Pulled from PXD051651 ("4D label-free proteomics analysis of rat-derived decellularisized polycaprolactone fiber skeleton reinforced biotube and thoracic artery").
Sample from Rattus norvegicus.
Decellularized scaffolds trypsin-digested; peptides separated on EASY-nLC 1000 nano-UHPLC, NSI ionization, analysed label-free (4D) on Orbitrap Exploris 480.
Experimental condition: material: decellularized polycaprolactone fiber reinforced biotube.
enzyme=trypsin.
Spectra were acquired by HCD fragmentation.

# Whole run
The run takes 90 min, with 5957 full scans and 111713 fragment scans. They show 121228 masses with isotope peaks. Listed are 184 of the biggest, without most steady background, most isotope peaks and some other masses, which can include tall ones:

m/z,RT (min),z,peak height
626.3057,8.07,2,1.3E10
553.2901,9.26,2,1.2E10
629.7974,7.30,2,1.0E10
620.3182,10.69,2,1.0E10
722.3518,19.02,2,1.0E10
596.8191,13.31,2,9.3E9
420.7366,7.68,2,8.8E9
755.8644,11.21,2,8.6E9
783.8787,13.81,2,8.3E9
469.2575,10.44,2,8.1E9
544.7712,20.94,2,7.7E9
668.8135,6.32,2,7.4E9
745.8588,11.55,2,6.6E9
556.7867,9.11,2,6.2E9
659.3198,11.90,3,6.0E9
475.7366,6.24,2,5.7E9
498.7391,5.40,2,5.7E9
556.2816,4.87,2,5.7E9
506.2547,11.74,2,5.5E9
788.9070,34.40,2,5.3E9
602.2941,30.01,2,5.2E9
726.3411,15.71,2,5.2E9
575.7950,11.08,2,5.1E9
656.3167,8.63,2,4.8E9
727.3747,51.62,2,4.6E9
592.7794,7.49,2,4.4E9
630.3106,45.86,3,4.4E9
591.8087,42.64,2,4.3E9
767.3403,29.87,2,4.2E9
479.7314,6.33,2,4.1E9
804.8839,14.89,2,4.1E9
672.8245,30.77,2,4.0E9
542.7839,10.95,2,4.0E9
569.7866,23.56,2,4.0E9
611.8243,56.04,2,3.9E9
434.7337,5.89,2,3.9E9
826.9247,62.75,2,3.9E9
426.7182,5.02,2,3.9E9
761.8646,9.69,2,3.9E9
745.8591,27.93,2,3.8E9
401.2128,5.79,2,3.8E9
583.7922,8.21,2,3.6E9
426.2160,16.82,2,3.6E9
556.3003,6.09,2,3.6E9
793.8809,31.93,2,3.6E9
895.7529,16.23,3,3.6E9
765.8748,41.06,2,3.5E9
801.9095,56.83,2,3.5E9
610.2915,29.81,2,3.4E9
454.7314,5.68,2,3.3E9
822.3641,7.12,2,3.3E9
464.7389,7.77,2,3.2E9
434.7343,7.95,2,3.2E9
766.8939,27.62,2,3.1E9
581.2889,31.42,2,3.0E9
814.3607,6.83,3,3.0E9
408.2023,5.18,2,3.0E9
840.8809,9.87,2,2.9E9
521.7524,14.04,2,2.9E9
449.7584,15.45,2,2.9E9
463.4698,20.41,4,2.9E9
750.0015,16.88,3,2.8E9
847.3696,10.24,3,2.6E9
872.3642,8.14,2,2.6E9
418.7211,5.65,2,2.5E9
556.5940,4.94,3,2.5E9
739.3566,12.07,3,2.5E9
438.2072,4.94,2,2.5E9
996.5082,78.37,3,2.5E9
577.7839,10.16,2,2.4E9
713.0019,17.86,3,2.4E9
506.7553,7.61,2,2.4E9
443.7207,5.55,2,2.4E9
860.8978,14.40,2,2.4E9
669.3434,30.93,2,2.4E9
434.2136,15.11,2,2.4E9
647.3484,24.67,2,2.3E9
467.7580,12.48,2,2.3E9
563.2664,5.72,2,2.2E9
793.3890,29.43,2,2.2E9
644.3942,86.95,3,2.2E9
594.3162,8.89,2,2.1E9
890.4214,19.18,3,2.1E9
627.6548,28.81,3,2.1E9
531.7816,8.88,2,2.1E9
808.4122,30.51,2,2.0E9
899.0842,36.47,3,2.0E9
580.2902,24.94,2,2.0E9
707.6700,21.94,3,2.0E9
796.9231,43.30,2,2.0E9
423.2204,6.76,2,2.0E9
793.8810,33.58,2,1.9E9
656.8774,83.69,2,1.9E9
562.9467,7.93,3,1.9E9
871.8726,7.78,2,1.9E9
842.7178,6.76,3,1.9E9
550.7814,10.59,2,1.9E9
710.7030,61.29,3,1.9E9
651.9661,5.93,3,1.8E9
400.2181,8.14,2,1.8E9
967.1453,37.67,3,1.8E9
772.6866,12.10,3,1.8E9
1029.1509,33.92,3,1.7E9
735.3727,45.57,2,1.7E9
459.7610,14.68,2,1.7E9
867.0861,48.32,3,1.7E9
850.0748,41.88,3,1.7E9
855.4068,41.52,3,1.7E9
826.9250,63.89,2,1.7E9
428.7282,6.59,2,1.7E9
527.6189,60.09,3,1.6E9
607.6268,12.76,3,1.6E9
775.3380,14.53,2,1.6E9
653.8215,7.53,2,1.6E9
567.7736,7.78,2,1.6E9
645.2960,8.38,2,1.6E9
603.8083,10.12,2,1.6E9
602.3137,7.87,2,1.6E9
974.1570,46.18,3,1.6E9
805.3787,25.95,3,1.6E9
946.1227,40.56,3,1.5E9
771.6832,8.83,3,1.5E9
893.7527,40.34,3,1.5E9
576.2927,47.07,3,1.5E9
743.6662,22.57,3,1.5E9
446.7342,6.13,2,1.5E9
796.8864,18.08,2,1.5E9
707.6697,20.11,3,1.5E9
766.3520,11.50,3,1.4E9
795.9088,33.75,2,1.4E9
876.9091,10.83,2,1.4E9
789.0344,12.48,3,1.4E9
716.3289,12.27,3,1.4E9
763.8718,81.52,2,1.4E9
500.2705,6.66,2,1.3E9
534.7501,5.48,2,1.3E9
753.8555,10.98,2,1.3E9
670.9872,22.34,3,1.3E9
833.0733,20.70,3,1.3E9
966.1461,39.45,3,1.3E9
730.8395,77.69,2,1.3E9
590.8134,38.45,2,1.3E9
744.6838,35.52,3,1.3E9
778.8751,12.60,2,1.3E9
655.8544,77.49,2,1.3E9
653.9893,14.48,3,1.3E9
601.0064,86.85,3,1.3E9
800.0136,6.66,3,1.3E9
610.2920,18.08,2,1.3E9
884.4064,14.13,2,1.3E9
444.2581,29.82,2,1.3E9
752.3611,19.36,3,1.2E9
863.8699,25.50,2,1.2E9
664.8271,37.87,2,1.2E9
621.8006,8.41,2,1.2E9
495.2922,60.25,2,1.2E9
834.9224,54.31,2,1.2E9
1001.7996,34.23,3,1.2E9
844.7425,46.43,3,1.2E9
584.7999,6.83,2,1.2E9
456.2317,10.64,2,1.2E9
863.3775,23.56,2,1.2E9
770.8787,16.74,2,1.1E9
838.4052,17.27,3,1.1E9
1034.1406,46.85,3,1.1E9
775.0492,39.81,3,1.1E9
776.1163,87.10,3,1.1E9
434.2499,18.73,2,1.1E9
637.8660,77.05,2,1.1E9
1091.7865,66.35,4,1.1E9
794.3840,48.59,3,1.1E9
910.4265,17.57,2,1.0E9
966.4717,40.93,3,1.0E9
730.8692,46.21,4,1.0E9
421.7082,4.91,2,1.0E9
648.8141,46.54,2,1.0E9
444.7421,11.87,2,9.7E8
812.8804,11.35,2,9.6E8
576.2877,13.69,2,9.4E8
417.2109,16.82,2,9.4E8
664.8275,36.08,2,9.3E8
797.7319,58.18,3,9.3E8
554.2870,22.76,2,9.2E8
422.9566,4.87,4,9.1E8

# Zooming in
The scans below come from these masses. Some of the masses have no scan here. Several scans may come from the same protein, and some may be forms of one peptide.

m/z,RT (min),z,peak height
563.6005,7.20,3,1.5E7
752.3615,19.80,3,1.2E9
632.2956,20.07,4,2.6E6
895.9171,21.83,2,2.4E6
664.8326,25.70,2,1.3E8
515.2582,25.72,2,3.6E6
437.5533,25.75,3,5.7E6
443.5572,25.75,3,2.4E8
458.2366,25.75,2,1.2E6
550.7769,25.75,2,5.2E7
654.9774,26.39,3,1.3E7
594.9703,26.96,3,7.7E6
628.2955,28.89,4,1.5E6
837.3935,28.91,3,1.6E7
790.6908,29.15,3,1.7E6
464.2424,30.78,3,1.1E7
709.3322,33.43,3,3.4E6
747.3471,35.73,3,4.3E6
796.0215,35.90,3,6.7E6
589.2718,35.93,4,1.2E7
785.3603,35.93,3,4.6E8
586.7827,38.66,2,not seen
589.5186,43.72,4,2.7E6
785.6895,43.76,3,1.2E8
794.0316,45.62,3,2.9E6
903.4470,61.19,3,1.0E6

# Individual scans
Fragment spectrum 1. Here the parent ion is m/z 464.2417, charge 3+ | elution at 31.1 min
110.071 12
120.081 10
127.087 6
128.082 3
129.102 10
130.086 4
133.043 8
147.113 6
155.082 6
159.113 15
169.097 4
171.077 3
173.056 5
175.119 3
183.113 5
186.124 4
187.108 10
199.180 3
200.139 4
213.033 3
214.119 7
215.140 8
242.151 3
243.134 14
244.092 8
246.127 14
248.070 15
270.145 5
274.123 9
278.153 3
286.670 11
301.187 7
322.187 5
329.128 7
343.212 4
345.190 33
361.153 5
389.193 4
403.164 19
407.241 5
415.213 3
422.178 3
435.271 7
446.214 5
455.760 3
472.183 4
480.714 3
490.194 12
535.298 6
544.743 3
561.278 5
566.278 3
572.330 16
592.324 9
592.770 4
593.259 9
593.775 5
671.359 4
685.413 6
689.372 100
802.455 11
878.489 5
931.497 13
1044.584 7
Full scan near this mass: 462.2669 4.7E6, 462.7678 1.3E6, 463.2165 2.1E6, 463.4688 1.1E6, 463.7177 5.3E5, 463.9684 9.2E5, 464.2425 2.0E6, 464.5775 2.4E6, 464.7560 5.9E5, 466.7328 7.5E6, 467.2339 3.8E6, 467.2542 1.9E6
Fragment assignments:
689.37: y7
345.19: y7 2+
403.16: int C[Carbamidomethyl]LE
248.07: int SC[Carbamidomethyl]
159.11: a2
246.13: int C[Carbamidomethyl]L-CO
243.13: int LE
931.50: y9
110.07: imm. H
490.19: int SC[Carbamidomethyl]LE
802.46: y8
187.11: b2
129.10: y1-H2O
592.32: y6
274.12: int C[Carbamidomethyl]L
133.04: imm. C(cam)
215.14: int LE-CO
1044.58: y10
301.19: y3
329.13: b3-H2O
535.30: y5
155.08: int PG
127.09: int PG-CO
147.11: y1
361.15: int SC[Carbamidomethyl]L
446.21: int PGPHG
389.19: int PGPH
169.10: b2-H2O
130.09: y1-NH3
Suggested sequence: VSC[Carbamidomethyl]LEIPGPHGPK (99%)
Source protein: Collagen alpha-2(VI) chain (Col6a2, A6JKC0)

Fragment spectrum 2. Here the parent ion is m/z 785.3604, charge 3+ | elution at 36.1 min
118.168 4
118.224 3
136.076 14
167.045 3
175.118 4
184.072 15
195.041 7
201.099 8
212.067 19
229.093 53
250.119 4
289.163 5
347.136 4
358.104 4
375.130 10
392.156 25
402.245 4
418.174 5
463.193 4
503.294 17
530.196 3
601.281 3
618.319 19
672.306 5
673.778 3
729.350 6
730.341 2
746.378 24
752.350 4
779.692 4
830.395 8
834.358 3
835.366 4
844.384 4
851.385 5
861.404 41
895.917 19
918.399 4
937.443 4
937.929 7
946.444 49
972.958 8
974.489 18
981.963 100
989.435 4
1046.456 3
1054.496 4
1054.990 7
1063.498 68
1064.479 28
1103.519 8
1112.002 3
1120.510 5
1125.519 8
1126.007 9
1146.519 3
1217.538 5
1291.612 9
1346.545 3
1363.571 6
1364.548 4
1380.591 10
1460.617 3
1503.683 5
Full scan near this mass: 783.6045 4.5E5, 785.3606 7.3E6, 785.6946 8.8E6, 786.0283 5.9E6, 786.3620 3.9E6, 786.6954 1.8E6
Fragment assignments:
981.96: y17 2+
1063.50: y18 2+
229.09: b2
946.44: y16 2+
861.40: y7
392.16: b3
746.38: y6
212.07: b2-NH3
618.32: y5
895.92: y15 2+
974.49: y8
503.29: y4
136.08: imm. Y
375.13: b3-NH3
1380.59: b12
1291.61: y11
830.40: y14 2+
201.10: a2
972.96: y17-H2O 2+
1054.99: y18-NH3 2+
937.93: y16-NH3 2+
1363.57: b12-NH3
729.35: y6-NH3
1503.68: y13
851.39: b7
289.16: y2
1120.51: y19 2+
844.38: y7-NH3
175.12: y1
463.19: b4
779.69: precursor-NH3 3+
752.35: y13 2+
937.44: y16-H2O 2+
402.25: y3
1054.50: y18-H2O 2+
834.36: b7-NH3
1112.00: y19-NH3 2+
Suggested sequence: NNYATMRPDSTEIDQDTINR (99%)
Source protein: Collagen alpha-2(VI) chain (Col6a2, A6JKC0)

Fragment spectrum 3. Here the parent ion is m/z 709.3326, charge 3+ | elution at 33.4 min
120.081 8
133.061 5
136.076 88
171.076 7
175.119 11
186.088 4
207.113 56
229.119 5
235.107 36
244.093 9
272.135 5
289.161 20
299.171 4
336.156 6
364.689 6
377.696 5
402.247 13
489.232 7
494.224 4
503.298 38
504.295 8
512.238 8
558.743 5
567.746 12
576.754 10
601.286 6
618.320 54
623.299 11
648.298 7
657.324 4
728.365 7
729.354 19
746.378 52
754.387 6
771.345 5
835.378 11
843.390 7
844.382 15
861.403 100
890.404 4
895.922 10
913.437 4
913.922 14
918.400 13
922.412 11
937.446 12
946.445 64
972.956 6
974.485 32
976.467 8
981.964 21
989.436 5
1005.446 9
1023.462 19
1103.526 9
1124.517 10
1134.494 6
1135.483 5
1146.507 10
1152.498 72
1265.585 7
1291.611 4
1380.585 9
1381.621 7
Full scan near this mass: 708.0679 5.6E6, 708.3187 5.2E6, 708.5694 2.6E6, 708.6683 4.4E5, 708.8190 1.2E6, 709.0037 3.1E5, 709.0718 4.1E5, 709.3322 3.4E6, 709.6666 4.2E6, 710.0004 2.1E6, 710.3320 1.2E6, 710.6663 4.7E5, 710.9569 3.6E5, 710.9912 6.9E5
Relative to scan 2, the neutral mass is about 228.08 Da lighter. Recurring here: scan 2's y5, y6, y7, y8, y11, y15 2+, y16 2+ and y17 2+. Shifted by that mass: that scan's b4 to 235.11 (b2 here), b7 to 623.30 (b5 here), b12 to 1152.50 (b10 here).
Fragment assignments:
861.40: y7
136.08: imm. Y
1152.50: b10
946.45: y16 2+
207.11: a2
618.32: y5
746.38: y6
503.30: y4
235.11: b2
974.49: y8
981.96: y17 2+
289.16: y2
729.35: y6-NH3
1023.46: b9
844.38: y7-NH3
402.25: y3
937.45: y16-H2O 2+
567.75: b10-H2O 2+
175.12: y1
835.38: b7
623.30: b5
922.41: b8
576.75: b10 2+
895.92: y15 2+
1005.45: b9-H2O
244.09: int DQ
1103.53: y9
512.24: b9 2+
1265.59: b11
728.37: y6-H2O
843.39: y7-H2O
601.29: y5-NH3
1134.49: b10-H2O
972.96: y17-H2O 2+
364.69: y6-H2O 2+
336.16: b3
272.14: y2-NH3
229.12: int ID
1135.48: b10-NH3
1291.61: y11
Suggested sequence: YATMRPDSTEIDQDTINR (99%)
Source protein: Collagen alpha-2(VI) chain (Col6a2, A6JKC0)

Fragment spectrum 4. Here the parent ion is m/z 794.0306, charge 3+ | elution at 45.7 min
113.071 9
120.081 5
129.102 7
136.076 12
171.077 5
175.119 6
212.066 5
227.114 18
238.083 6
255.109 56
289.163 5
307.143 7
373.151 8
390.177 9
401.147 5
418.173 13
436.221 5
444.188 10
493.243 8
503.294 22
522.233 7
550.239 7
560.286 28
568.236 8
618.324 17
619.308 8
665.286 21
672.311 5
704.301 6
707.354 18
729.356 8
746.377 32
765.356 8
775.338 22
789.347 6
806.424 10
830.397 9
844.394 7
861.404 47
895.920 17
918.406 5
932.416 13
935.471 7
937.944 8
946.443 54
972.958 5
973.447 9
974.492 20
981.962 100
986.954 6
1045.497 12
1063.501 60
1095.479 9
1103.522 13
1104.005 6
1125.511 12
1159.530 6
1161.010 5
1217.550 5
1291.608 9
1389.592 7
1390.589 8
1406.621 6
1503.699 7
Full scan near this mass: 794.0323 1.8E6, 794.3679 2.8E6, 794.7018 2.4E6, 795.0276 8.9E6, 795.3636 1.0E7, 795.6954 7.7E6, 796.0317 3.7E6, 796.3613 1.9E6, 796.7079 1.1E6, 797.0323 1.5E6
Against scan 2, the neutral mass is about 26.01 Da heavier. Shared peaks include that scan's y8, y11, y13, y14 2+, y15 2+, y16 2+, y17 2+ and y18 2+. Shifted by that mass: that scan's b2 to 255.11, b3 to 418.17, b12 to 1406.62.
Fragment assignments:
981.96: y17 2+
1063.50: y18 2+
255.11: b2
946.44: y16 2+
861.40: y7
746.38: y6
503.29: y4
974.49: y8
227.11: a2
895.92: y15 2+
618.32: y5
418.17: b3
1103.52: y9
136.08: imm. Y
113.07: a1
390.18: a3
973.45: y17-NH3 2+
830.40: y14 2+
1291.61: y11
1390.59: b12-NH3 isotope
729.36: y6-NH3
937.94: y16-NH3 2+
1503.70: y13
844.39: y7-NH3
1389.59: b12-NH3
1406.62: b12
238.08: b2-NH3
175.12: y1
289.16: y2
401.15: b3-NH3
972.96: y17-H2O 2+
Suggested sequence: [Delta:H(2)C(2)]-NNYATMRPDSTEIDQDTINR (85%)
Source protein: Collagen alpha-2(VI) chain (Col6a2, A6JKC0)

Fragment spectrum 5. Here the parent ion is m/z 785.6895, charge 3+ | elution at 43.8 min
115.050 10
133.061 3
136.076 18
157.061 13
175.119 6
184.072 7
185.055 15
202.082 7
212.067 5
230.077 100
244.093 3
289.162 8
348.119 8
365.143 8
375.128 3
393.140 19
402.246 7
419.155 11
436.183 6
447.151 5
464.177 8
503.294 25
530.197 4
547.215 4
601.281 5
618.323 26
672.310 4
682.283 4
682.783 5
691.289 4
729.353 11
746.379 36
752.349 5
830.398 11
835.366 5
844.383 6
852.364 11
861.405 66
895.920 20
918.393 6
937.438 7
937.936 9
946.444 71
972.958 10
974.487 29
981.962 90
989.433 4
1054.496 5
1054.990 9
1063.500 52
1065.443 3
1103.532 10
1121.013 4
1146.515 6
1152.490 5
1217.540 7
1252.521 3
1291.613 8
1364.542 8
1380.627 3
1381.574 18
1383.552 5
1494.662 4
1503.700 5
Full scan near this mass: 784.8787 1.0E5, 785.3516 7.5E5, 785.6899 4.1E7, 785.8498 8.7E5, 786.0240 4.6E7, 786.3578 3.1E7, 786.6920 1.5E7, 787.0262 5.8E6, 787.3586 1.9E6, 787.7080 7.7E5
Relative to scan 2, this peptide measures about 0.99 Da heavier. The peaks in common include scan 2's y11, y13, y13 2+, y14 2+, y15 2+, y16 2+, y17 2+ and y18 2+. Shifted by that mass: that scan's b2 to 230.08, b3 to 393.14, b4 to 464.18, b7 to 852.36, b12 to 1381.57.
Fragment assignments:
230.08: b2
981.96: y17 2+
946.44: y16 2+
861.41: y7
1063.50: y18 2+
746.38: y6
974.49: y8
618.32: y5
503.29: y4
895.92: y15 2+
393.14: b3
1381.57: b12
136.08: imm. Y
852.36: b7
729.35: y6-NH3
830.40: y14 2+
972.96: y17-H2O 2+
1103.53: y9
937.94: y16-NH3 2+
1054.99: y18-NH3 2+
365.14: a3
464.18: b4
1291.61: y11
289.16: y2
1364.54: b12-NH3
202.08: a2
937.44: y16-H2O 2+
402.25: y3
175.12: y1
436.18: a4
844.38: y7-NH3
1054.50: y18-H2O 2+
1503.70: y13
682.78: b12-H2O 2+ isotope
752.35: y13 2+
212.07: b2-H2O
447.15: b4-NH3
682.28: b12-H2O 2+
1121.01: y19 2+
547.22: b5-H2O
691.29: b12 2+
1494.66: b13
375.13: b3-H2O
1252.52: b11
244.09: int DQ
Suggested sequence: NN[Deamidated]YATMRPDSTEIDQDTINR (90%); alternatively N[Deamidated]NYATMRPDSTEIDQDTINR (5%)
Localization is not certain.
Source protein: Collagen alpha-2(VI) chain (Col6a2, A6JKC0)

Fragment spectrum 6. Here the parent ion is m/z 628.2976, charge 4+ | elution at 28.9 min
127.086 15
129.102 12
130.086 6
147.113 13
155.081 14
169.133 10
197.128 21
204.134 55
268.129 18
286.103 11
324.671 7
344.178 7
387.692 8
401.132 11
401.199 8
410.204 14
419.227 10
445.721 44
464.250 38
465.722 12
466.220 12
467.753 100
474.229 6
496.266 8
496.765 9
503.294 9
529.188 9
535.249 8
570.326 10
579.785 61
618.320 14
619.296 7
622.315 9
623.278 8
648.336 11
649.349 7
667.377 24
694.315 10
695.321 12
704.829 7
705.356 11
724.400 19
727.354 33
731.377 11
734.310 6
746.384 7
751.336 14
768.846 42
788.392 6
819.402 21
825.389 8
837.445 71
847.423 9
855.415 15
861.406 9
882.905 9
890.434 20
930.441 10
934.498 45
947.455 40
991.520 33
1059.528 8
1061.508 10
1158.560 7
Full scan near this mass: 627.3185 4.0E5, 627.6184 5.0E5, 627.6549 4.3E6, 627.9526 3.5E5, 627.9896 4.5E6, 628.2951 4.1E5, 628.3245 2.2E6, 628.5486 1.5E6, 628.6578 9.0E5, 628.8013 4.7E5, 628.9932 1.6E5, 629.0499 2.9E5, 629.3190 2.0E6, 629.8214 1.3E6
Compared with scan 2, this peptide measures about 156.10 Da heavier. The peaks in common include scan 2's y4, y5, y6 and y7. Moved by the same mass: that scan's b4 to 619.30 (b5 here).
Fragment assignments:
768.85: b13 2+
618.32: y5
695.32: b12-H2O 2+
503.29: y4
882.91: b15 2+
861.41: y7
825.39: b14 2+
746.38: y6
619.30: b5
Suggested sequence: RNNYATMRPDSTEIDQDTINR (90%)
Source protein: Collagen alpha-2(VI) chain (Col6a2, A6JKC0)

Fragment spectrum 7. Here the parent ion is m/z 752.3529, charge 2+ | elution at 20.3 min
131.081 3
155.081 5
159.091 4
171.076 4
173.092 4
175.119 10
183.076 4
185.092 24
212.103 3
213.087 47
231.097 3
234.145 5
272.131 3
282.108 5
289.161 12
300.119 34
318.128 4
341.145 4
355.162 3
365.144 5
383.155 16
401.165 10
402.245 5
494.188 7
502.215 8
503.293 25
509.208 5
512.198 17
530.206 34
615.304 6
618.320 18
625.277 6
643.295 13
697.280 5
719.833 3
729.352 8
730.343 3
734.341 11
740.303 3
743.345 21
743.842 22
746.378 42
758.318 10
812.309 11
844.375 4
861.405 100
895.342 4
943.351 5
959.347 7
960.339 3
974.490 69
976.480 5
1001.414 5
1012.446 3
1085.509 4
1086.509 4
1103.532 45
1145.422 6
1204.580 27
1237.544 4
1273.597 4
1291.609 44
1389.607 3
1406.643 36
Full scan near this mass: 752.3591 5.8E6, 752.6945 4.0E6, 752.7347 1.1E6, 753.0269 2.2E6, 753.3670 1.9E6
Compared with scan 3, the neutral mass is about 622.28 Da lighter. Shared peaks include scan 3's y3, y4, y5, y6, y7, y8, y9 and y11. Shifted by that mass: scan 3's b7 to 213.09 (b2 here), b8 to 300.12 (b3 here), b10 to 530.21 (b5 here), b11 to 643.30 (b6 here).
Fragment assignments:
861.41: y7
974.49: y8
213.09: b2
1103.53: y9
1291.61: y11
746.38: y6
1406.64: y12
530.21: b5
300.12: b3
1204.58: y10
503.29: y4
185.09: a2
743.84: precursor-NH3 2+
743.35: precursor-H2O 2+
618.32: y5
512.20: b5-H2O
383.16: b4-H2O
643.30: b6
289.16: y2
758.32: b7
401.17: b4
175.12: y1
502.22: a5
729.35: y6-NH3
625.28: b6-H2O
402.25: y3
1001.41: b9
282.11: b3-H2O
844.38: y7-NH3
1086.51: y9-NH3
318.13: int STE
1273.60: y11-H2O
740.30: b7-H2O
1389.61: y12-NH3
231.10: int TE
Suggested sequence: PDSTEIDQDTINR (99%)
Source protein: Collagen alpha-2(VI) chain (Col6a2, A6JKC0)

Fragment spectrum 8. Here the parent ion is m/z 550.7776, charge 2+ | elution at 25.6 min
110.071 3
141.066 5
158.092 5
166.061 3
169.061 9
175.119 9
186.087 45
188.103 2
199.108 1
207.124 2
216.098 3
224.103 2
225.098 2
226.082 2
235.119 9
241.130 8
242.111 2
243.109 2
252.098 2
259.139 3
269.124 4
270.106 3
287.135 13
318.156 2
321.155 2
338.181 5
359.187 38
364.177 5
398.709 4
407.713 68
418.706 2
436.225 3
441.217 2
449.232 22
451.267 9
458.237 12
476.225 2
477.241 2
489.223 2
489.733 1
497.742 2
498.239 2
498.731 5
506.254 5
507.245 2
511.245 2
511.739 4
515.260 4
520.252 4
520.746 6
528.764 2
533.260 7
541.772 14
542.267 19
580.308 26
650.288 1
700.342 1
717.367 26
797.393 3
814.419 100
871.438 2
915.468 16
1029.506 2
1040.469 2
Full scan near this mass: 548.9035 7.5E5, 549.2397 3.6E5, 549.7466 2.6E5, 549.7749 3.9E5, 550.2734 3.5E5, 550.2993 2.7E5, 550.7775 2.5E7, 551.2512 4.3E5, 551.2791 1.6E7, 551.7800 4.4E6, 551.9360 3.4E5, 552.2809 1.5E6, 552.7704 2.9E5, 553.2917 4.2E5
Fragment assignments:
814.42: y6
407.71: y6 2+
186.09: b2
359.19: y5 2+
580.31: y4
717.37: y5
449.23: y7-H2O 2+
542.27: precursor-NH3 2+
915.47: y7
541.77: precursor-H2O 2+
287.14: b3
458.24: y7 2+
175.12: y1
169.06: b2-NH3
451.27: y3
235.12: int PH
506.25: y8-H2O 2+
338.18: y2
158.09: a2
515.26: y8 2+
269.12: b3-H2O
398.71: y6-H2O 2+
270.11: b3-NH3
216.10: int NT
797.39: y6-NH3
110.07: imm. H
259.14: a3
188.10: int NT-CO
207.12: int PH-CO
477.24: int PHEL
1029.51: y8
321.16: y2-NH3
199.11: int TP
650.29: b6
700.34: y5-NH3
Suggested sequence: ANTPHELYR (99%)
Source protein: Collagen alpha-2(VI) chain (Col6a2, A6JKC0)

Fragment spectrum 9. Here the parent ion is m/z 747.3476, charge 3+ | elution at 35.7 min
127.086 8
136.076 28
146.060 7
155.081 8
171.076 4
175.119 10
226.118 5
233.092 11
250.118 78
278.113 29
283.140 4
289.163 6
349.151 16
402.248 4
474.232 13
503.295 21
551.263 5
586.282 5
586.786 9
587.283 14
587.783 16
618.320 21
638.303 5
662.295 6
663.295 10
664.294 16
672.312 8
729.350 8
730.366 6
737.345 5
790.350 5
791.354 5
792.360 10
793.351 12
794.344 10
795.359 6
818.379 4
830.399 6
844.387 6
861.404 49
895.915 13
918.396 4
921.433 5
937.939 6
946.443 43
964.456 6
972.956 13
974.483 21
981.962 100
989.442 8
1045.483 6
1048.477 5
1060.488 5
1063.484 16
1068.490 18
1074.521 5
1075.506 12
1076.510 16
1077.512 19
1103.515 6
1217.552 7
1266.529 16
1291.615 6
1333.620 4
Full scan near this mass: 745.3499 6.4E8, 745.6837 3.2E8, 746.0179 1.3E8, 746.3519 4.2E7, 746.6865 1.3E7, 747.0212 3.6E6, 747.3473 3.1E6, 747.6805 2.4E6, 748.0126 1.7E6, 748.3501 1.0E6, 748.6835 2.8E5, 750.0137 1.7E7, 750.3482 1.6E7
Against scan 2, this peptide measures about 114.04 Da lighter. Recurring here: scan 2's y7, y8, y11, y14 2+, y15 2+, y16 2+, y17 2+ and y18 2+. Shifted by that mass: scan 2's b3 to 278.11 (b2 here), b4 to 349.15 (b3 here), b7 to 737.35 (b6 here), b12 to 1266.53 (b11 here).
Fragment assignments:
981.96: y17 2+
250.12: a2
861.40: y7
946.44: y16 2+
278.11: b2
136.08: imm. Y
618.32: y5
974.48: y8
503.30: y4
349.15: b3
1266.53: b11
1063.48: y18 2+
895.92: y15 2+
972.96: y17-H2O 2+
175.12: y1
729.35: y6-NH3
289.16: y2
830.40: y14 2+
1103.52: y9
1291.62: y11
937.94: y16-NH3 2+
844.39: y7-NH3
737.35: b6
402.25: y3
Suggested sequence: NYATMRPDSTEIDQDTINR (99%)
Source protein: Collagen alpha-2(VI) chain (Col6a2, A6JKC0)

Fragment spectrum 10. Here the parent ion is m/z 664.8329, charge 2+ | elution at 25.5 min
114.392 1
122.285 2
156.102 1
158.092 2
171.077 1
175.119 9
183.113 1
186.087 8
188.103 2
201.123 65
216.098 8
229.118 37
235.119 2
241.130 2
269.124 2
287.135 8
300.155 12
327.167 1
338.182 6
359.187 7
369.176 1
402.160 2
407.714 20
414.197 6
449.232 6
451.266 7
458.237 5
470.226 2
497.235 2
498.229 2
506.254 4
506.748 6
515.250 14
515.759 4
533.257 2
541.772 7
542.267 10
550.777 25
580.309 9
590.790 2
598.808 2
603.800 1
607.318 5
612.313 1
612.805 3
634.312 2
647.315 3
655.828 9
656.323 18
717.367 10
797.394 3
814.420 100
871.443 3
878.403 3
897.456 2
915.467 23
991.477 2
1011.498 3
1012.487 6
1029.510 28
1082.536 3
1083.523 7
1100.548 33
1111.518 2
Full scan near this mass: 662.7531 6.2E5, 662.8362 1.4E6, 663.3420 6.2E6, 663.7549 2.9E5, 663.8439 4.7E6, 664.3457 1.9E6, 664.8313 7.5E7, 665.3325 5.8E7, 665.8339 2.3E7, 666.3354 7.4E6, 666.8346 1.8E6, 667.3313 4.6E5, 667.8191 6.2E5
Against scan 8, the neutral mass is about 228.11 Da heavier. Recurring here: scan 8's y4, y5, y5 2+, y6, y6 2+, y7, y7 2+ and y8. Moved by the same mass: that scan's b2 to 414.20 (b4 here), b3 to 515.25 (b5 here), b6 to 878.40 (b8 here).
Fragment assignments:
814.42: y6
201.12: a2
229.12: b2
1100.55: y9
1029.51: y8
550.78: y9 2+
915.47: y7
407.71: y6 2+
656.32: precursor-NH3 2+
515.25: b5
300.16: b3
542.27: y9-NH3 2+
717.37: y5
655.83: precursor-H2O 2+
580.31: y4
175.12: y1
186.09: int AN
287.14: int ANT
216.10: int NT
541.77: y9-H2O 2+
451.27: y3
1083.52: y9-NH3
359.19: y5 2+
449.23: y7-H2O 2+
506.75: y8-NH3 2+
338.18: y2
414.20: b4
1012.49: y8-NH3
607.32: y10 2+
458.24: y7 2+
506.25: y8-H2O 2+
1082.54: y9-H2O
1011.50: y8-H2O
878.40: b8
797.39: y6-NH3
497.24: b5-H2O
188.10: int NT-CO
269.12: int ANT-H2O
235.12: int PH
598.81: y10-NH3 2+
158.09: y1-NH3
897.46: y7-H2O
991.48: b9
Suggested sequence: DIANTPHELYR (99%)
Source protein: Collagen alpha-2(VI) chain (Col6a2, A6JKC0)

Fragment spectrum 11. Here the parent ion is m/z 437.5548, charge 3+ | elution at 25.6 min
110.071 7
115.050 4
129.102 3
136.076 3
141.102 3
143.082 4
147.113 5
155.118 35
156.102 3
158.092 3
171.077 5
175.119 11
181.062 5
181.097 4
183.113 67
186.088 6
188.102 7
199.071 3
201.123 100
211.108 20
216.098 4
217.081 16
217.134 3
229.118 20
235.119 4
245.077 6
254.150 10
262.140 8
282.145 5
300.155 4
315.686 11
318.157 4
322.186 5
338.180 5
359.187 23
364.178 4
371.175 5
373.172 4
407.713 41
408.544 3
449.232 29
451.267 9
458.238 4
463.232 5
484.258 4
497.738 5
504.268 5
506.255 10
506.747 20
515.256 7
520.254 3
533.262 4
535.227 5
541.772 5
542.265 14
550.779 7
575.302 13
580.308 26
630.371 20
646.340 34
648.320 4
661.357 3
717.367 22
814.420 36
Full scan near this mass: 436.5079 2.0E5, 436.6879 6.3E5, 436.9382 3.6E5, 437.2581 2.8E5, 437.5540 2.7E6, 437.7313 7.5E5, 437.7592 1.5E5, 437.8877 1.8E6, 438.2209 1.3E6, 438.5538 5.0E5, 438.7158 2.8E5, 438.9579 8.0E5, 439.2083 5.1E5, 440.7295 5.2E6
Relative to scan 10, the neutral mass is about 18.01 Da lighter. Shared peaks include that scan's y1, y2, y3, y4, y5, y5 2+, y6 and y6 2+. Moved by the same mass, divided by the ion's charge: scan 10's y7 2+ to 449.23, y9 2+ to 541.77.
Fragment assignments:
201.12: a2
407.71: y6 2+
814.42: y6
449.23: y7 2+
580.31: y4
359.19: y5 2+
717.37: y5
211.11: b2-H2O
229.12: b2
175.12: y1
506.26: y8 2+
451.27: y3
110.07: imm. H
186.09: int AN
282.15: b3-H2O
541.77: y9 2+
497.74: y8-NH3 2+
338.18: y2
318.16: int T[Dehydrated]PH
533.26: y9-NH3 2+
235.12: int PH
181.10: int T[Dehydrated]P
300.16: b3
136.08: imm. Y
158.09: y1-NH3
Suggested sequence: DIANT[Dehydrated]PHELYR (85%); alternatively D[Dehydrated]IANTPHELYR (5%)
Localization is not certain.
Source protein: Collagen alpha-2(VI) chain (Col6a2, A6JKC0)

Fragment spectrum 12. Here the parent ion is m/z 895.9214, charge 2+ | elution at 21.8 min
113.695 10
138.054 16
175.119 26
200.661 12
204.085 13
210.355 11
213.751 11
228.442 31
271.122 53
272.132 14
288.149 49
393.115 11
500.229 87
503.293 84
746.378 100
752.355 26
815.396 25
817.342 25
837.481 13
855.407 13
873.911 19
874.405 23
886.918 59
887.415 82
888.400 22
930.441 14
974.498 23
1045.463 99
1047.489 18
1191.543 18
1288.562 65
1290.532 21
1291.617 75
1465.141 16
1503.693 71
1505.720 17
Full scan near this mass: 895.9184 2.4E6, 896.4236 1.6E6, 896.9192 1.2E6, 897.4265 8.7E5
Against scan 7, the neutral mass is about 287.14 Da heavier. Recurring here: that scan's y1, y4, y6, y8 and y11. Shifted by that mass: that scan's b2 to 500.23 (b4 here), b5 to 817.34 (b7 here), b6 to 930.44 (b8 here), b7 to 1045.46 (b9 here), b9 to 1288.56 (b11 here).
Fragment assignments:
746.38: y6
1045.46: b9
500.23: b4
503.29: y4
887.42: precursor-NH3 2+
1291.62: y11
1503.69: y13
1288.56: b11
886.92: precursor-H2O 2+
271.12: b2-NH3
288.15: b2
752.36: y13 2+
175.12: y1
817.34: b7
974.50: y8
272.13: y2-NH3
930.44: b8
Suggested sequence: MRPDSTEIDQDTINR (99%)
Source protein: Collagen alpha-2(VI) chain (Col6a2, A6JKC0)

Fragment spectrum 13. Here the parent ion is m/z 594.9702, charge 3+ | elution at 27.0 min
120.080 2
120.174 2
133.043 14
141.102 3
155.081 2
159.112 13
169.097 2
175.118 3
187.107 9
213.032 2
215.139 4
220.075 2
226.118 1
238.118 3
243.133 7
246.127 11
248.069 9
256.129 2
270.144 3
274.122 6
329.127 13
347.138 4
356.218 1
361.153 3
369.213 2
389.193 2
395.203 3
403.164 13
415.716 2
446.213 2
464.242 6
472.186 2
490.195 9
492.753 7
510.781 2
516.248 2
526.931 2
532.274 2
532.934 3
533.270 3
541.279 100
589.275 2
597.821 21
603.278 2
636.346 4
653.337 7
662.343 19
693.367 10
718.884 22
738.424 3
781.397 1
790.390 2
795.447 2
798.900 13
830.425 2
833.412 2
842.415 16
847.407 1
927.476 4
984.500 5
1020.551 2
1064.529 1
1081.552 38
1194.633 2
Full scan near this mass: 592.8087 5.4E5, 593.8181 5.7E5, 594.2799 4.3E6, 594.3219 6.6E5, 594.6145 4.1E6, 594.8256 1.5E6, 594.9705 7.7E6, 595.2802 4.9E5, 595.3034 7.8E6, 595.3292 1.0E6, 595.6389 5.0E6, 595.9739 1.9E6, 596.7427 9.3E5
Compared with scan 1, this peptide measures about 392.19 Da heavier. Shared peaks include scan 1's b2. Shifted by that mass, divided by the ion's charge: scan 1's y3 to 693.37 (y6 here), y5 to 927.48 (y8 here), y6 to 984.50 (y9 here), y7 to 1081.55 (y10 here), y7 2+ to 541.28 (y10 2+ here).
Fragment assignments:
541.28: y10 2+
1081.55: y10
718.88: y13 2+
597.82: y11 2+
662.34: y12 2+
842.42: y15 2+
133.04: imm. C(cam)
403.16: int C[Carbamidomethyl]LE
798.90: y14 2+
329.13: b3-H2O
159.11: a2
246.13: int C[Carbamidomethyl]L-CO
693.37: y6
187.11: b2
490.20: int SC[Carbamidomethyl]LE
248.07: int SC[Carbamidomethyl]
243.13: int LE
653.34: y12-H2O 2+
492.75: y9 2+
274.12: int C[Carbamidomethyl]L
464.24: y8 2+
984.50: y9
636.35: y5
347.14: b3
215.14: int LE-CO
927.48: y8
533.27: y14 3+ isotope
361.15: int SC[Carbamidomethyl]L
532.93: y14 3+
175.12: y1
395.20: y3
830.43: y7
389.19: int PGPH
415.72: y7 2+
516.25: int C[Carbamidomethyl]LEI
1194.63: y11
833.41: y15-H2O 2+
446.21: int PGPHG
169.10: b2-H2O
790.39: y14-NH3 2+
220.08: int SC[Carbamidomethyl]-CO
155.08: int PG
781.40: b7-H2O
356.22: int LEI
1064.53: y10-NH3
Suggested sequence: VSC[Carbamidomethyl]LEIPGPHGP[Oxidation]KGYR (75%)
Source protein: Collagen alpha-2(VI) chain (Col6a2, A6JKC0), if the peptide is right

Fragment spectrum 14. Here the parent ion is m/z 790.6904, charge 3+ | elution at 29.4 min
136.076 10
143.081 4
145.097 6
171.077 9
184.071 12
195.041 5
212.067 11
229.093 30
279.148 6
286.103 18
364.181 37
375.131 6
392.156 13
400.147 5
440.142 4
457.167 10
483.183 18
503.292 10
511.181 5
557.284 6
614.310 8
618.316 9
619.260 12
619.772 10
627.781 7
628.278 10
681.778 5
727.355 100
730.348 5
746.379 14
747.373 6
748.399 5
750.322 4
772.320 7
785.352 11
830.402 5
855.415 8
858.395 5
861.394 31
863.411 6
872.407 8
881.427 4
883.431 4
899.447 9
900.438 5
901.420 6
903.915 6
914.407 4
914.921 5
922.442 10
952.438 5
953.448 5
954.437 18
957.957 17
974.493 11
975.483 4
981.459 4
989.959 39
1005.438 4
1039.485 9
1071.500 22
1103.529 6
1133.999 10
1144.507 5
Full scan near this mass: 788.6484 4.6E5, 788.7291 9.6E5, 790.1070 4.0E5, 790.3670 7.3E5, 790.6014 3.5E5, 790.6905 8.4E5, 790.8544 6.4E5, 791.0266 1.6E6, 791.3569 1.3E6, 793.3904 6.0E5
Relative to scan 2, this peptide measures about 15.99 Da heavier. Shared peaks include scan 2's b2, b3, y4, y5, y6, y7, y8 and y14 2+. Moved by the same mass, divided by the ion's charge: scan 2's y15 2+ to 903.92, y16 2+ to 954.44, y17 2+ to 989.96, y18 2+ to 1071.50.
Fragment assignments:
989.96: y17 2+
861.39: y7
229.09: b2
1071.50: y18 2+
954.44: y16 2+
957.96: y17-CH4SO 2+
746.38: y6
392.16: b3
212.07: b2-NH3
974.49: y8
503.29: y4
922.44: y16-CH4SO 2+
136.08: imm. Y
1039.49: y18-CH4SO 2+
618.32: y5
375.13: b3-NH3
903.92: y15 2+
1103.53: y9
830.40: y14 2+
981.46: y17-NH3 2+
Suggested sequence: NNYATM[Oxidation]RPDSTEIDQDTINR (99%)
Source protein: Collagen alpha-2(VI) chain (Col6a2, A6JKC0)

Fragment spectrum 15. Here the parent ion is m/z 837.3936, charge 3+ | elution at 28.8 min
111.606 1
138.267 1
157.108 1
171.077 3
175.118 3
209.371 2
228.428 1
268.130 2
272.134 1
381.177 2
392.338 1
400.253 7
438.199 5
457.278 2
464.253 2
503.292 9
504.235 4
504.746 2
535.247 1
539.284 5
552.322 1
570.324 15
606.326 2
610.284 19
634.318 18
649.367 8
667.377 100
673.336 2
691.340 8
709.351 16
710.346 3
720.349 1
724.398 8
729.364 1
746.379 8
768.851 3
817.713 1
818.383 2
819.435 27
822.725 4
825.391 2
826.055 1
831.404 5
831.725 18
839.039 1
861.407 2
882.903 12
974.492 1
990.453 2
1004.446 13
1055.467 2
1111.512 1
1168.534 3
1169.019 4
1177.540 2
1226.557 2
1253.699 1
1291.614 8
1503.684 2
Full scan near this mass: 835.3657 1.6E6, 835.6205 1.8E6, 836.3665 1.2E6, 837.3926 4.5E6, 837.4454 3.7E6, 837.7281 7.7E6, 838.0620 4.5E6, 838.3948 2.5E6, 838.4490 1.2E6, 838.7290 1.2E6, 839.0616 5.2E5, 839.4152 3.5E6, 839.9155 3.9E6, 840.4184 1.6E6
Same neutral mass as scan 6, at another charge and at about the same time. Shared peaks include scan 6's b13 2+, b14 2+, b15 2+, y4, y6 and y7.
Fragment assignments:
610.28: b10 2+
831.73: precursor-NH3 3+
1004.45: b17 2+
882.90: b15 2+
503.29: y4
746.38: y6
1291.61: y11
1169.02: y20-NH3 2+
175.12: y1
1168.53: b20 2+
768.85: b13 2+
861.41: y7
1177.54: y20 2+
825.39: b14 2+
1503.68: y13
990.45: b8-NH3
157.11: y1-H2O
974.49: y8
1111.51: b19 2+
272.13: y2-NH3
720.35: b6
Suggested sequence: RNNYATMRPDSTEIDQDTINR (99%)
Source protein: Collagen alpha-2(VI) chain (Col6a2, A6JKC0)

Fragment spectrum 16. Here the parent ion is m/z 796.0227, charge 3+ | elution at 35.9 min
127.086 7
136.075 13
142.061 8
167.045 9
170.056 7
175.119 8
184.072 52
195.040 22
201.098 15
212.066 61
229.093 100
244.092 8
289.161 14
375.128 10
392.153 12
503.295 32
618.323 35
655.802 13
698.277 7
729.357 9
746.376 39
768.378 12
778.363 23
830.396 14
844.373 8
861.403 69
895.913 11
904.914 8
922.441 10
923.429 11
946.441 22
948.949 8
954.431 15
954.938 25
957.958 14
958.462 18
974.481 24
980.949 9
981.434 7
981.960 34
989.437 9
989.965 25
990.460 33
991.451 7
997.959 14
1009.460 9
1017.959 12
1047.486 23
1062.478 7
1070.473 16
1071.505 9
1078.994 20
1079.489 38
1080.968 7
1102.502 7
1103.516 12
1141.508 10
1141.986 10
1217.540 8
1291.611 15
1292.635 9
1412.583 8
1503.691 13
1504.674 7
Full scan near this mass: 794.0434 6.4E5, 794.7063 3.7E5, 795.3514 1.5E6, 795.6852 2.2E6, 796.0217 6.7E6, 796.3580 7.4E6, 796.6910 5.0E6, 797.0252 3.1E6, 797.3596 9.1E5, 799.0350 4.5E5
Fragment assignments: none made
Suggested sequence: no peptide assigned

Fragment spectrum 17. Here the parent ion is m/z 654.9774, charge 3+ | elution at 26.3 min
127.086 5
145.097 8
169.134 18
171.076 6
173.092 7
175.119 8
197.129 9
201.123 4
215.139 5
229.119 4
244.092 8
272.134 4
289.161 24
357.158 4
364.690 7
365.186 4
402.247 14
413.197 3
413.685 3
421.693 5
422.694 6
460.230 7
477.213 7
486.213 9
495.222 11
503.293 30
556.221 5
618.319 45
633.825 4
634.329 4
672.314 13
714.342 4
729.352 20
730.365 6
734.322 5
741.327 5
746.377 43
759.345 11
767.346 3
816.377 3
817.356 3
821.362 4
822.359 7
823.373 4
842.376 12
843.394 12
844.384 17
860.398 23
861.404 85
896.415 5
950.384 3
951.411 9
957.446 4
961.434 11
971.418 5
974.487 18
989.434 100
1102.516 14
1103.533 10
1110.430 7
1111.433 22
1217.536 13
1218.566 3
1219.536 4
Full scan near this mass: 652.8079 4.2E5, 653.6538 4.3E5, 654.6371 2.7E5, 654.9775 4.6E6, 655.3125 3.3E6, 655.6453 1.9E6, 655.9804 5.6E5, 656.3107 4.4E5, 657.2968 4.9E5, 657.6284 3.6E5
Relative to scan 3, this peptide measures about 163.07 Da lighter. The peaks in common include scan 3's y2, y3, y4, y5, y6, y7, y8 and y9. Moved by the same mass: that scan's b3 to 173.09 (b2 here), b5 to 460.23 (b4 here), b7 to 672.31 (b6 here), b8 to 759.35 (b7 here), b9 to 860.40 (b8 here).
Fragment assignments:
989.43: b9
861.40: y7
618.32: y5
746.38: y6
503.29: y4
289.16: y2
860.40: b8
729.35: y6-NH3
974.49: y8
844.38: y7-NH3
402.25: y3
1102.52: b10
672.31: b6
1217.54: b11
842.38: b8-H2O
843.39: y7-H2O
759.35: b7
495.22: b9 2+
961.43: a9
1103.53: y9
197.13: int TI-H2O
486.21: b9-H2O 2+
145.10: a2
175.12: y1
244.09: int DQ
460.23: b4
173.09: b2
364.69: y6-H2O 2+
422.69: y7-NH3 2+
741.33: b7-H2O
421.69: b8-H2O 2+
971.42: b9-H2O
215.14: int TI
229.12: int ID
201.12: int ID-CO
272.13: y2-NH3
Suggested sequence: ATMRPDSTEIDQDTINR (99%)
Source protein: Collagen alpha-2(VI) chain (Col6a2, A6JKC0)

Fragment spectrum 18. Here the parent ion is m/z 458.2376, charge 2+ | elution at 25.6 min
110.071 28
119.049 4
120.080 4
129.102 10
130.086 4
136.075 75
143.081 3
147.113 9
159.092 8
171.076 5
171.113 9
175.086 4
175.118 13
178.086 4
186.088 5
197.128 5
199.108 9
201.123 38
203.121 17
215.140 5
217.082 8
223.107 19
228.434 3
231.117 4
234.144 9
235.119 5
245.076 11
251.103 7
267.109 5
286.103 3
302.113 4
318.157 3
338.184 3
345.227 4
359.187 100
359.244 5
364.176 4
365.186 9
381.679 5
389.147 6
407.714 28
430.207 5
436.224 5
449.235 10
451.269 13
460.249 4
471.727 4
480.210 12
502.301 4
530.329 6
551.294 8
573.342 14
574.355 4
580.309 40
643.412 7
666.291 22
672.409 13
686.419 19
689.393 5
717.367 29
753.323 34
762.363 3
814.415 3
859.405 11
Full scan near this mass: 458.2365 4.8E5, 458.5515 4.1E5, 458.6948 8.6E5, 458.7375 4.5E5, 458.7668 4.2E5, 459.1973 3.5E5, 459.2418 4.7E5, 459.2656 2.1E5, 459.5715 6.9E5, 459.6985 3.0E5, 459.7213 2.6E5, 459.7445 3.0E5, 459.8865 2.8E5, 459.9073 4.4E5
Compared with scan 8, the neutral mass is about 185.08 Da lighter. The two peak together, so the shorter may have broken off the longer in the ion source. Recurring here: that scan's y1, y2, y3, y4, y5, y5 2+, y6 and y6 2+.
Fragment assignments:
359.19: y5 2+
136.08: imm. Y
580.31: y4
717.37: y5
110.07: imm. H
407.71: y6 2+
451.27: y3
175.12: y1
449.24: precursor-H2O 2+
171.11: a2
199.11: b2
235.12: int PH
267.11: int HE
814.42: y6
338.18: y2
318.16: b3-H2O
Suggested sequence: TPHELYR (99%)
Source protein: Collagen alpha-2(VI) chain (Col6a2, A6JKC0)

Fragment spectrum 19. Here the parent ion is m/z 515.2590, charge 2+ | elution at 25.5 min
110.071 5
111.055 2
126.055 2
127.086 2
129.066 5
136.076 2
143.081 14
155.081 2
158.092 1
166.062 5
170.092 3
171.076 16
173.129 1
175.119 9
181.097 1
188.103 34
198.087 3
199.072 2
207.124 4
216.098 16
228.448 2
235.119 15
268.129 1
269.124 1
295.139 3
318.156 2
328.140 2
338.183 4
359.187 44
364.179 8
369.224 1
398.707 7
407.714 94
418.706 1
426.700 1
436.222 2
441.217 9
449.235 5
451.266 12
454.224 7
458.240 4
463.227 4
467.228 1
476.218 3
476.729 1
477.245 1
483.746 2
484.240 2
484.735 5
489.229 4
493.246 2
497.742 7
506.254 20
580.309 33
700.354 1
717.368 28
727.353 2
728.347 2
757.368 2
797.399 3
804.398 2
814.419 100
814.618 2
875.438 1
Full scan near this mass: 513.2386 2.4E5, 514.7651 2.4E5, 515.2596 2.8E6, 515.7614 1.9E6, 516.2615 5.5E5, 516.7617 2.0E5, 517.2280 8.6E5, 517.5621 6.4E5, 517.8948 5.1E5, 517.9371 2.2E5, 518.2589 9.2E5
Compared with scan 8, the neutral mass is about 71.04 Da lighter. Shared peaks include scan 8's y2, y3, y4, y5, y5 2+, y6, y6 2+ and y7 2+. Moved by the same mass: scan 8's b3 to 216.10 (b2 here).
Fragment assignments:
814.42: y6
407.71: y6 2+
359.19: y5 2+
188.10: a2
580.31: y4
717.37: y5
506.25: precursor-H2O 2+
216.10: b2
235.12: int PH
451.27: y3
175.12: y1
398.71: y6-H2O 2+
449.24: y7-H2O 2+
110.07: imm. H
458.24: y7 2+
207.12: int PH-CO
338.18: y2
198.09: b2-H2O
797.40: y6-NH3
295.14: b3-H2O
199.07: b2-NH3
136.08: imm. Y
477.25: int PHEL
158.09: y1-NH3
Suggested sequence: NTPHELYR (99%)
Source protein: Collagen alpha-2(VI) chain (Col6a2, A6JKC0)

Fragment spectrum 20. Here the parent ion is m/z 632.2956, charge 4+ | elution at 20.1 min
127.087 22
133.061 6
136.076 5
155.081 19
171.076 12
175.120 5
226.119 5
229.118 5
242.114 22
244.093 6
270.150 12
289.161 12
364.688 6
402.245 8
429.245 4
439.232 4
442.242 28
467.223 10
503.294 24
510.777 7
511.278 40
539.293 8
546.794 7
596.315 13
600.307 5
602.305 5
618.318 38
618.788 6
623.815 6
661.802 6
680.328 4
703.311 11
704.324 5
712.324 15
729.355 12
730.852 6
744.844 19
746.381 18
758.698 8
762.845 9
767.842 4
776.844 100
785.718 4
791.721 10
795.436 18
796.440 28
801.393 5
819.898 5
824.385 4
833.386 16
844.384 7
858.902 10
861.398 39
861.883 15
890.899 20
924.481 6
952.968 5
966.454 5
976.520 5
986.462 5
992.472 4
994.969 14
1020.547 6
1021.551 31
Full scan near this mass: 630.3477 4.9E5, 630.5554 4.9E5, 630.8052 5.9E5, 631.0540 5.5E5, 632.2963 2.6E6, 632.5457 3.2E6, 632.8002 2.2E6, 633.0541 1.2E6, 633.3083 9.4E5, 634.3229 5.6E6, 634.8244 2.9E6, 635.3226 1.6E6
Against scan 6, the neutral mass is about 15.99 Da heavier. The peaks in common include that scan's y4, y5, y6 and y7. Shifted by that mass, divided by the ion's charge: that scan's b13 2+ to 776.84, b14 2+ to 833.39, b15 2+ to 890.90.
Fragment assignments:
776.84: b13 2+
861.40: y7
618.32: y5
503.29: y4
890.90: b15 2+
746.38: y6
833.39: b14 2+
712.32: b12 2+
289.16: y2
729.36: y6-NH3
703.31: b6-NH3
402.25: y3
844.38: y7-NH3
364.69: y6-H2O 2+
244.09: int DQ
661.80: b11 2+
229.12: int ID
600.31: y5-H2O
175.12: y1
136.08: imm. Y
767.84: b13-H2O 2+
824.39: b14-H2O 2+
Suggested sequence: RNNYATM[Oxidation]RPDSTEIDQDTINR (60%); alternatively RNNYATMRP[Oxidation]DSTEIDQDTINR (35%)
Localization is not certain.
Source protein: Collagen alpha-2(VI) chain (Col6a2, A6JKC0)

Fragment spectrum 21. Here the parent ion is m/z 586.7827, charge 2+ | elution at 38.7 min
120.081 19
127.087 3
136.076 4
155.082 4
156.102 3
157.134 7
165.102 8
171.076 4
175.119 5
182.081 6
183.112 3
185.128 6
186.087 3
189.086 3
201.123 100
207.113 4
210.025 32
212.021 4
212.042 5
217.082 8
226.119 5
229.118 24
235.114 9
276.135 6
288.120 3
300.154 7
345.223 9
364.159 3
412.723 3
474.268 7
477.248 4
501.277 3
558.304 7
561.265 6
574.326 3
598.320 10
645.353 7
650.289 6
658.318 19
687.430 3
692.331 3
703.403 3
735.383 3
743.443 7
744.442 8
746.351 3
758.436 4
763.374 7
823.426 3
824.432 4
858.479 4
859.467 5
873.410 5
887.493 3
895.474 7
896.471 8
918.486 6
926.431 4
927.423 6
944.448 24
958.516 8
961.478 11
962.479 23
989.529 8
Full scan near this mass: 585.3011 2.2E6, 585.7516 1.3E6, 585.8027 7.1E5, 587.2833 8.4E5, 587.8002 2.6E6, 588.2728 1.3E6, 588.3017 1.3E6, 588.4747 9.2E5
Compared with scan 10, this peptide measures about 156.10 Da lighter. Shared peaks include scan 10's b2 and b3. Shifted by that mass: scan 10's y2 to 182.08 (y1 here), y5 to 561.27 (y4 here), y6 to 658.32 (y5 here), y8 to 873.41 (y7 here), y9 to 944.45 (y8 here).
Fragment assignments:
201.12: a2
944.45: y8
229.12: b2
658.32: y5
300.15: b3
182.08: y1
927.42: y8-NH3
561.27: y4
873.41: y7
926.43: y8-H2O
477.25: int PHEL
136.08: imm. Y
364.16: int PHE
Suggested sequence: DIANTPHELY (98%)
Source protein: Collagen alpha-2(VI) chain (Col6a2, A6JKC0)

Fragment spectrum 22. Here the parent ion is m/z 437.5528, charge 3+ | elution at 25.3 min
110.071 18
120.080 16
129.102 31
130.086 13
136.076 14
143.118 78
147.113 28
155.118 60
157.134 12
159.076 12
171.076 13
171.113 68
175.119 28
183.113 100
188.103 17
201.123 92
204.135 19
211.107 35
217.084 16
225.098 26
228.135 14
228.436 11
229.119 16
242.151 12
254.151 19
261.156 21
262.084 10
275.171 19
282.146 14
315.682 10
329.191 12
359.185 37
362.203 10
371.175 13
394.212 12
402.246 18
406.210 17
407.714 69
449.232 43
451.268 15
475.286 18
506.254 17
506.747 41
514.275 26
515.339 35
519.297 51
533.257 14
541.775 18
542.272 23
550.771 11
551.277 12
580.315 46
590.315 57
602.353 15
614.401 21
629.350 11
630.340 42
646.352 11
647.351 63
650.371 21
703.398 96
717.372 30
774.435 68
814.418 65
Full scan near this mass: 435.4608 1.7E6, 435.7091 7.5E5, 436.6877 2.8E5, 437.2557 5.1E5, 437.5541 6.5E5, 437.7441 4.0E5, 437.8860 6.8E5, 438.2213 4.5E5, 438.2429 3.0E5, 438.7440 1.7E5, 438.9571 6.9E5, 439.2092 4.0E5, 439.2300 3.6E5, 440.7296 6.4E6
The same precursor as scan 11 and at about the same time. Recurring here: scan 11's y4, y5, y5 2+, y6, y6 2+, y7 2+, y8 2+ and y9 2+.
Fragment assignments:
201.12: a2
407.71: y6 2+
814.42: y6
580.32: y4
449.23: y7 2+
359.19: y5 2+
211.11: b2-H2O
717.37: y5
175.12: y1
542.27: y9 2+ isotope
541.78: y9 2+
110.07: imm. H
506.25: y8 2+
229.12: b2
451.27: y3
282.15: b3-H2O
533.26: y9-NH3 2+
136.08: imm. Y
Suggested sequence: DIANT[Dehydrated]PHELYR (90%)
Source protein: Collagen alpha-2(VI) chain (Col6a2, A6JKC0)

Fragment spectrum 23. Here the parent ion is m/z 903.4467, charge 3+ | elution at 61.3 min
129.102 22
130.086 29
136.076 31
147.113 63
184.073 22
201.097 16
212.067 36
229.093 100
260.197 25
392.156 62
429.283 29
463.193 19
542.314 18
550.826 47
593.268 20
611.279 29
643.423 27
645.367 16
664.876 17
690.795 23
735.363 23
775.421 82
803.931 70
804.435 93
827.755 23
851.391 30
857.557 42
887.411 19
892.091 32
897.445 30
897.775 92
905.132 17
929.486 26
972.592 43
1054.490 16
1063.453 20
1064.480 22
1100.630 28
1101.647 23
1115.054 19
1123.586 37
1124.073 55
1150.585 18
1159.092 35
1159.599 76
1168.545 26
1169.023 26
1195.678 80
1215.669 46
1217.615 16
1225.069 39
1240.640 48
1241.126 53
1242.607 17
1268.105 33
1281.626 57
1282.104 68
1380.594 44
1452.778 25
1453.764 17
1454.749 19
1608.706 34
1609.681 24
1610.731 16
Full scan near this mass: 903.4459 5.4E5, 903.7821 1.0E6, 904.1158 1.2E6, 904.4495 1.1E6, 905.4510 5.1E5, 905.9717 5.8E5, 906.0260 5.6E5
Relative to scan 2, this peptide measures about 354.26 Da heavier. Shared peaks include that scan's b2, b3, b4, b7 and b12. Shifted by that mass: that scan's y2 to 643.42 (y5 here), y4 to 857.56 (y7 here), y5 to 972.59 (y8 here), y6 to 1100.63 (y9 here), y7 to 1215.67 (y10 here).
Fragment assignments:
229.09: b2
897.78: precursor-NH3 3+
1159.60: y20 2+ isotope
147.11: y1
392.16: b3
1281.63: b22 2+
1240.64: y21 2+
550.83: y9 2+
1215.67: y10
1380.59: b12
972.59: y8
857.56: y7
1225.07: b21 2+
1123.59: y19 2+
212.07: b2-NH3
1159.09: y20 2+
1608.71: b14
136.08: imm. Y
851.39: b7
897.45: precursor-H2O 3+
130.09: y1-NH3
429.28: y7 2+
1100.63: y9
643.42: y5
1168.55: b20 2+
929.49: y16 2+
260.20: y2
690.80: b12 2+
129.10: y1-H2O
1063.45: b9
463.19: b4
1115.05: y19-NH3 2+
542.31: y9-NH3 2+
1150.59: y20-NH3 2+
664.88: y11 2+
201.10: a2
Suggested sequence: NNYATMRPDSTEIDQDTINRIIK (99%)
Source protein: Collagen alpha-2(VI) chain (Col6a2, A6JKC0)

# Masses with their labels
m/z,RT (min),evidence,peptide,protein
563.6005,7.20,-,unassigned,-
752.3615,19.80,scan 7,PDSTEIDQDTINR,Col6a2
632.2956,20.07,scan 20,RNNYATM[Oxidation]RPDSTEIDQDTINR (site uncertain),Col6a2
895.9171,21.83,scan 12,MRPDSTEIDQDTINR,Col6a2
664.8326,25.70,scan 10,DIANTPHELYR,Col6a2
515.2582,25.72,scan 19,NTPHELYR,Col6a2
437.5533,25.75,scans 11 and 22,DIANT[Dehydrated]PHELYR,Col6a2
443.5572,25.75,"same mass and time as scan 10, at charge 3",DIANTPHELYR,Col6a2
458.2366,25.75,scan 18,TPHELYR,Col6a2
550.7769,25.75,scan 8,ANTPHELYR,Col6a2
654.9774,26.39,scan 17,ATMRPDSTEIDQDTINR,Col6a2
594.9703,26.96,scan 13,VSC[Carbamidomethyl]LEIPGPHGP[Oxidation]KGYR (uncertain),"Col6a2, if the peptide is right"
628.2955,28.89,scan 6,RNNYATMRPDSTEIDQDTINR,Col6a2
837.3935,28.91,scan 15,RNNYATMRPDSTEIDQDTINR,Col6a2
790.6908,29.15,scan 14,NNYATM[Oxidation]RPDSTEIDQDTINR,Col6a2
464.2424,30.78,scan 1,VSC[Carbamidomethyl]LEIPGPHGPK,Col6a2
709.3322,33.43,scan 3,YATMRPDSTEIDQDTINR,Col6a2
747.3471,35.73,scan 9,NYATMRPDSTEIDQDTINR,Col6a2
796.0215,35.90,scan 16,unassigned,-
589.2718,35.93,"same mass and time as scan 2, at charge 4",NNYATMRPDSTEIDQDTINR,Col6a2
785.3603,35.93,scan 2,NNYATMRPDSTEIDQDTINR,Col6a2
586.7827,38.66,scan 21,DIANTPHELY,Col6a2
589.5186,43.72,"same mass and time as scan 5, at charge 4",NN[Deamidated]YATMRPDSTEIDQDTINR (site uncertain),Col6a2
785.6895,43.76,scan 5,NN[Deamidated]YATMRPDSTEIDQDTINR (site uncertain),Col6a2
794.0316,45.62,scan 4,[Delta:H(2)C(2)]-NNYATMRPDSTEIDQDTINR,Col6a2
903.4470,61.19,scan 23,NNYATMRPDSTEIDQDTINRIIK,Col6a2

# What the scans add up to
- Scans 1, 2, 3, 4, 5, 6, 7, 8, 9, 10, 11, 12, 14, 15, 17, 18, 19, 20, 21, 22 and 23: 14 peptides of Collagen alpha-2(VI) chain (Col6a2, A6JKC0). These scans cover residues 211-244 and 257-269 of its 1027 residues. Scan 13 may belong here too.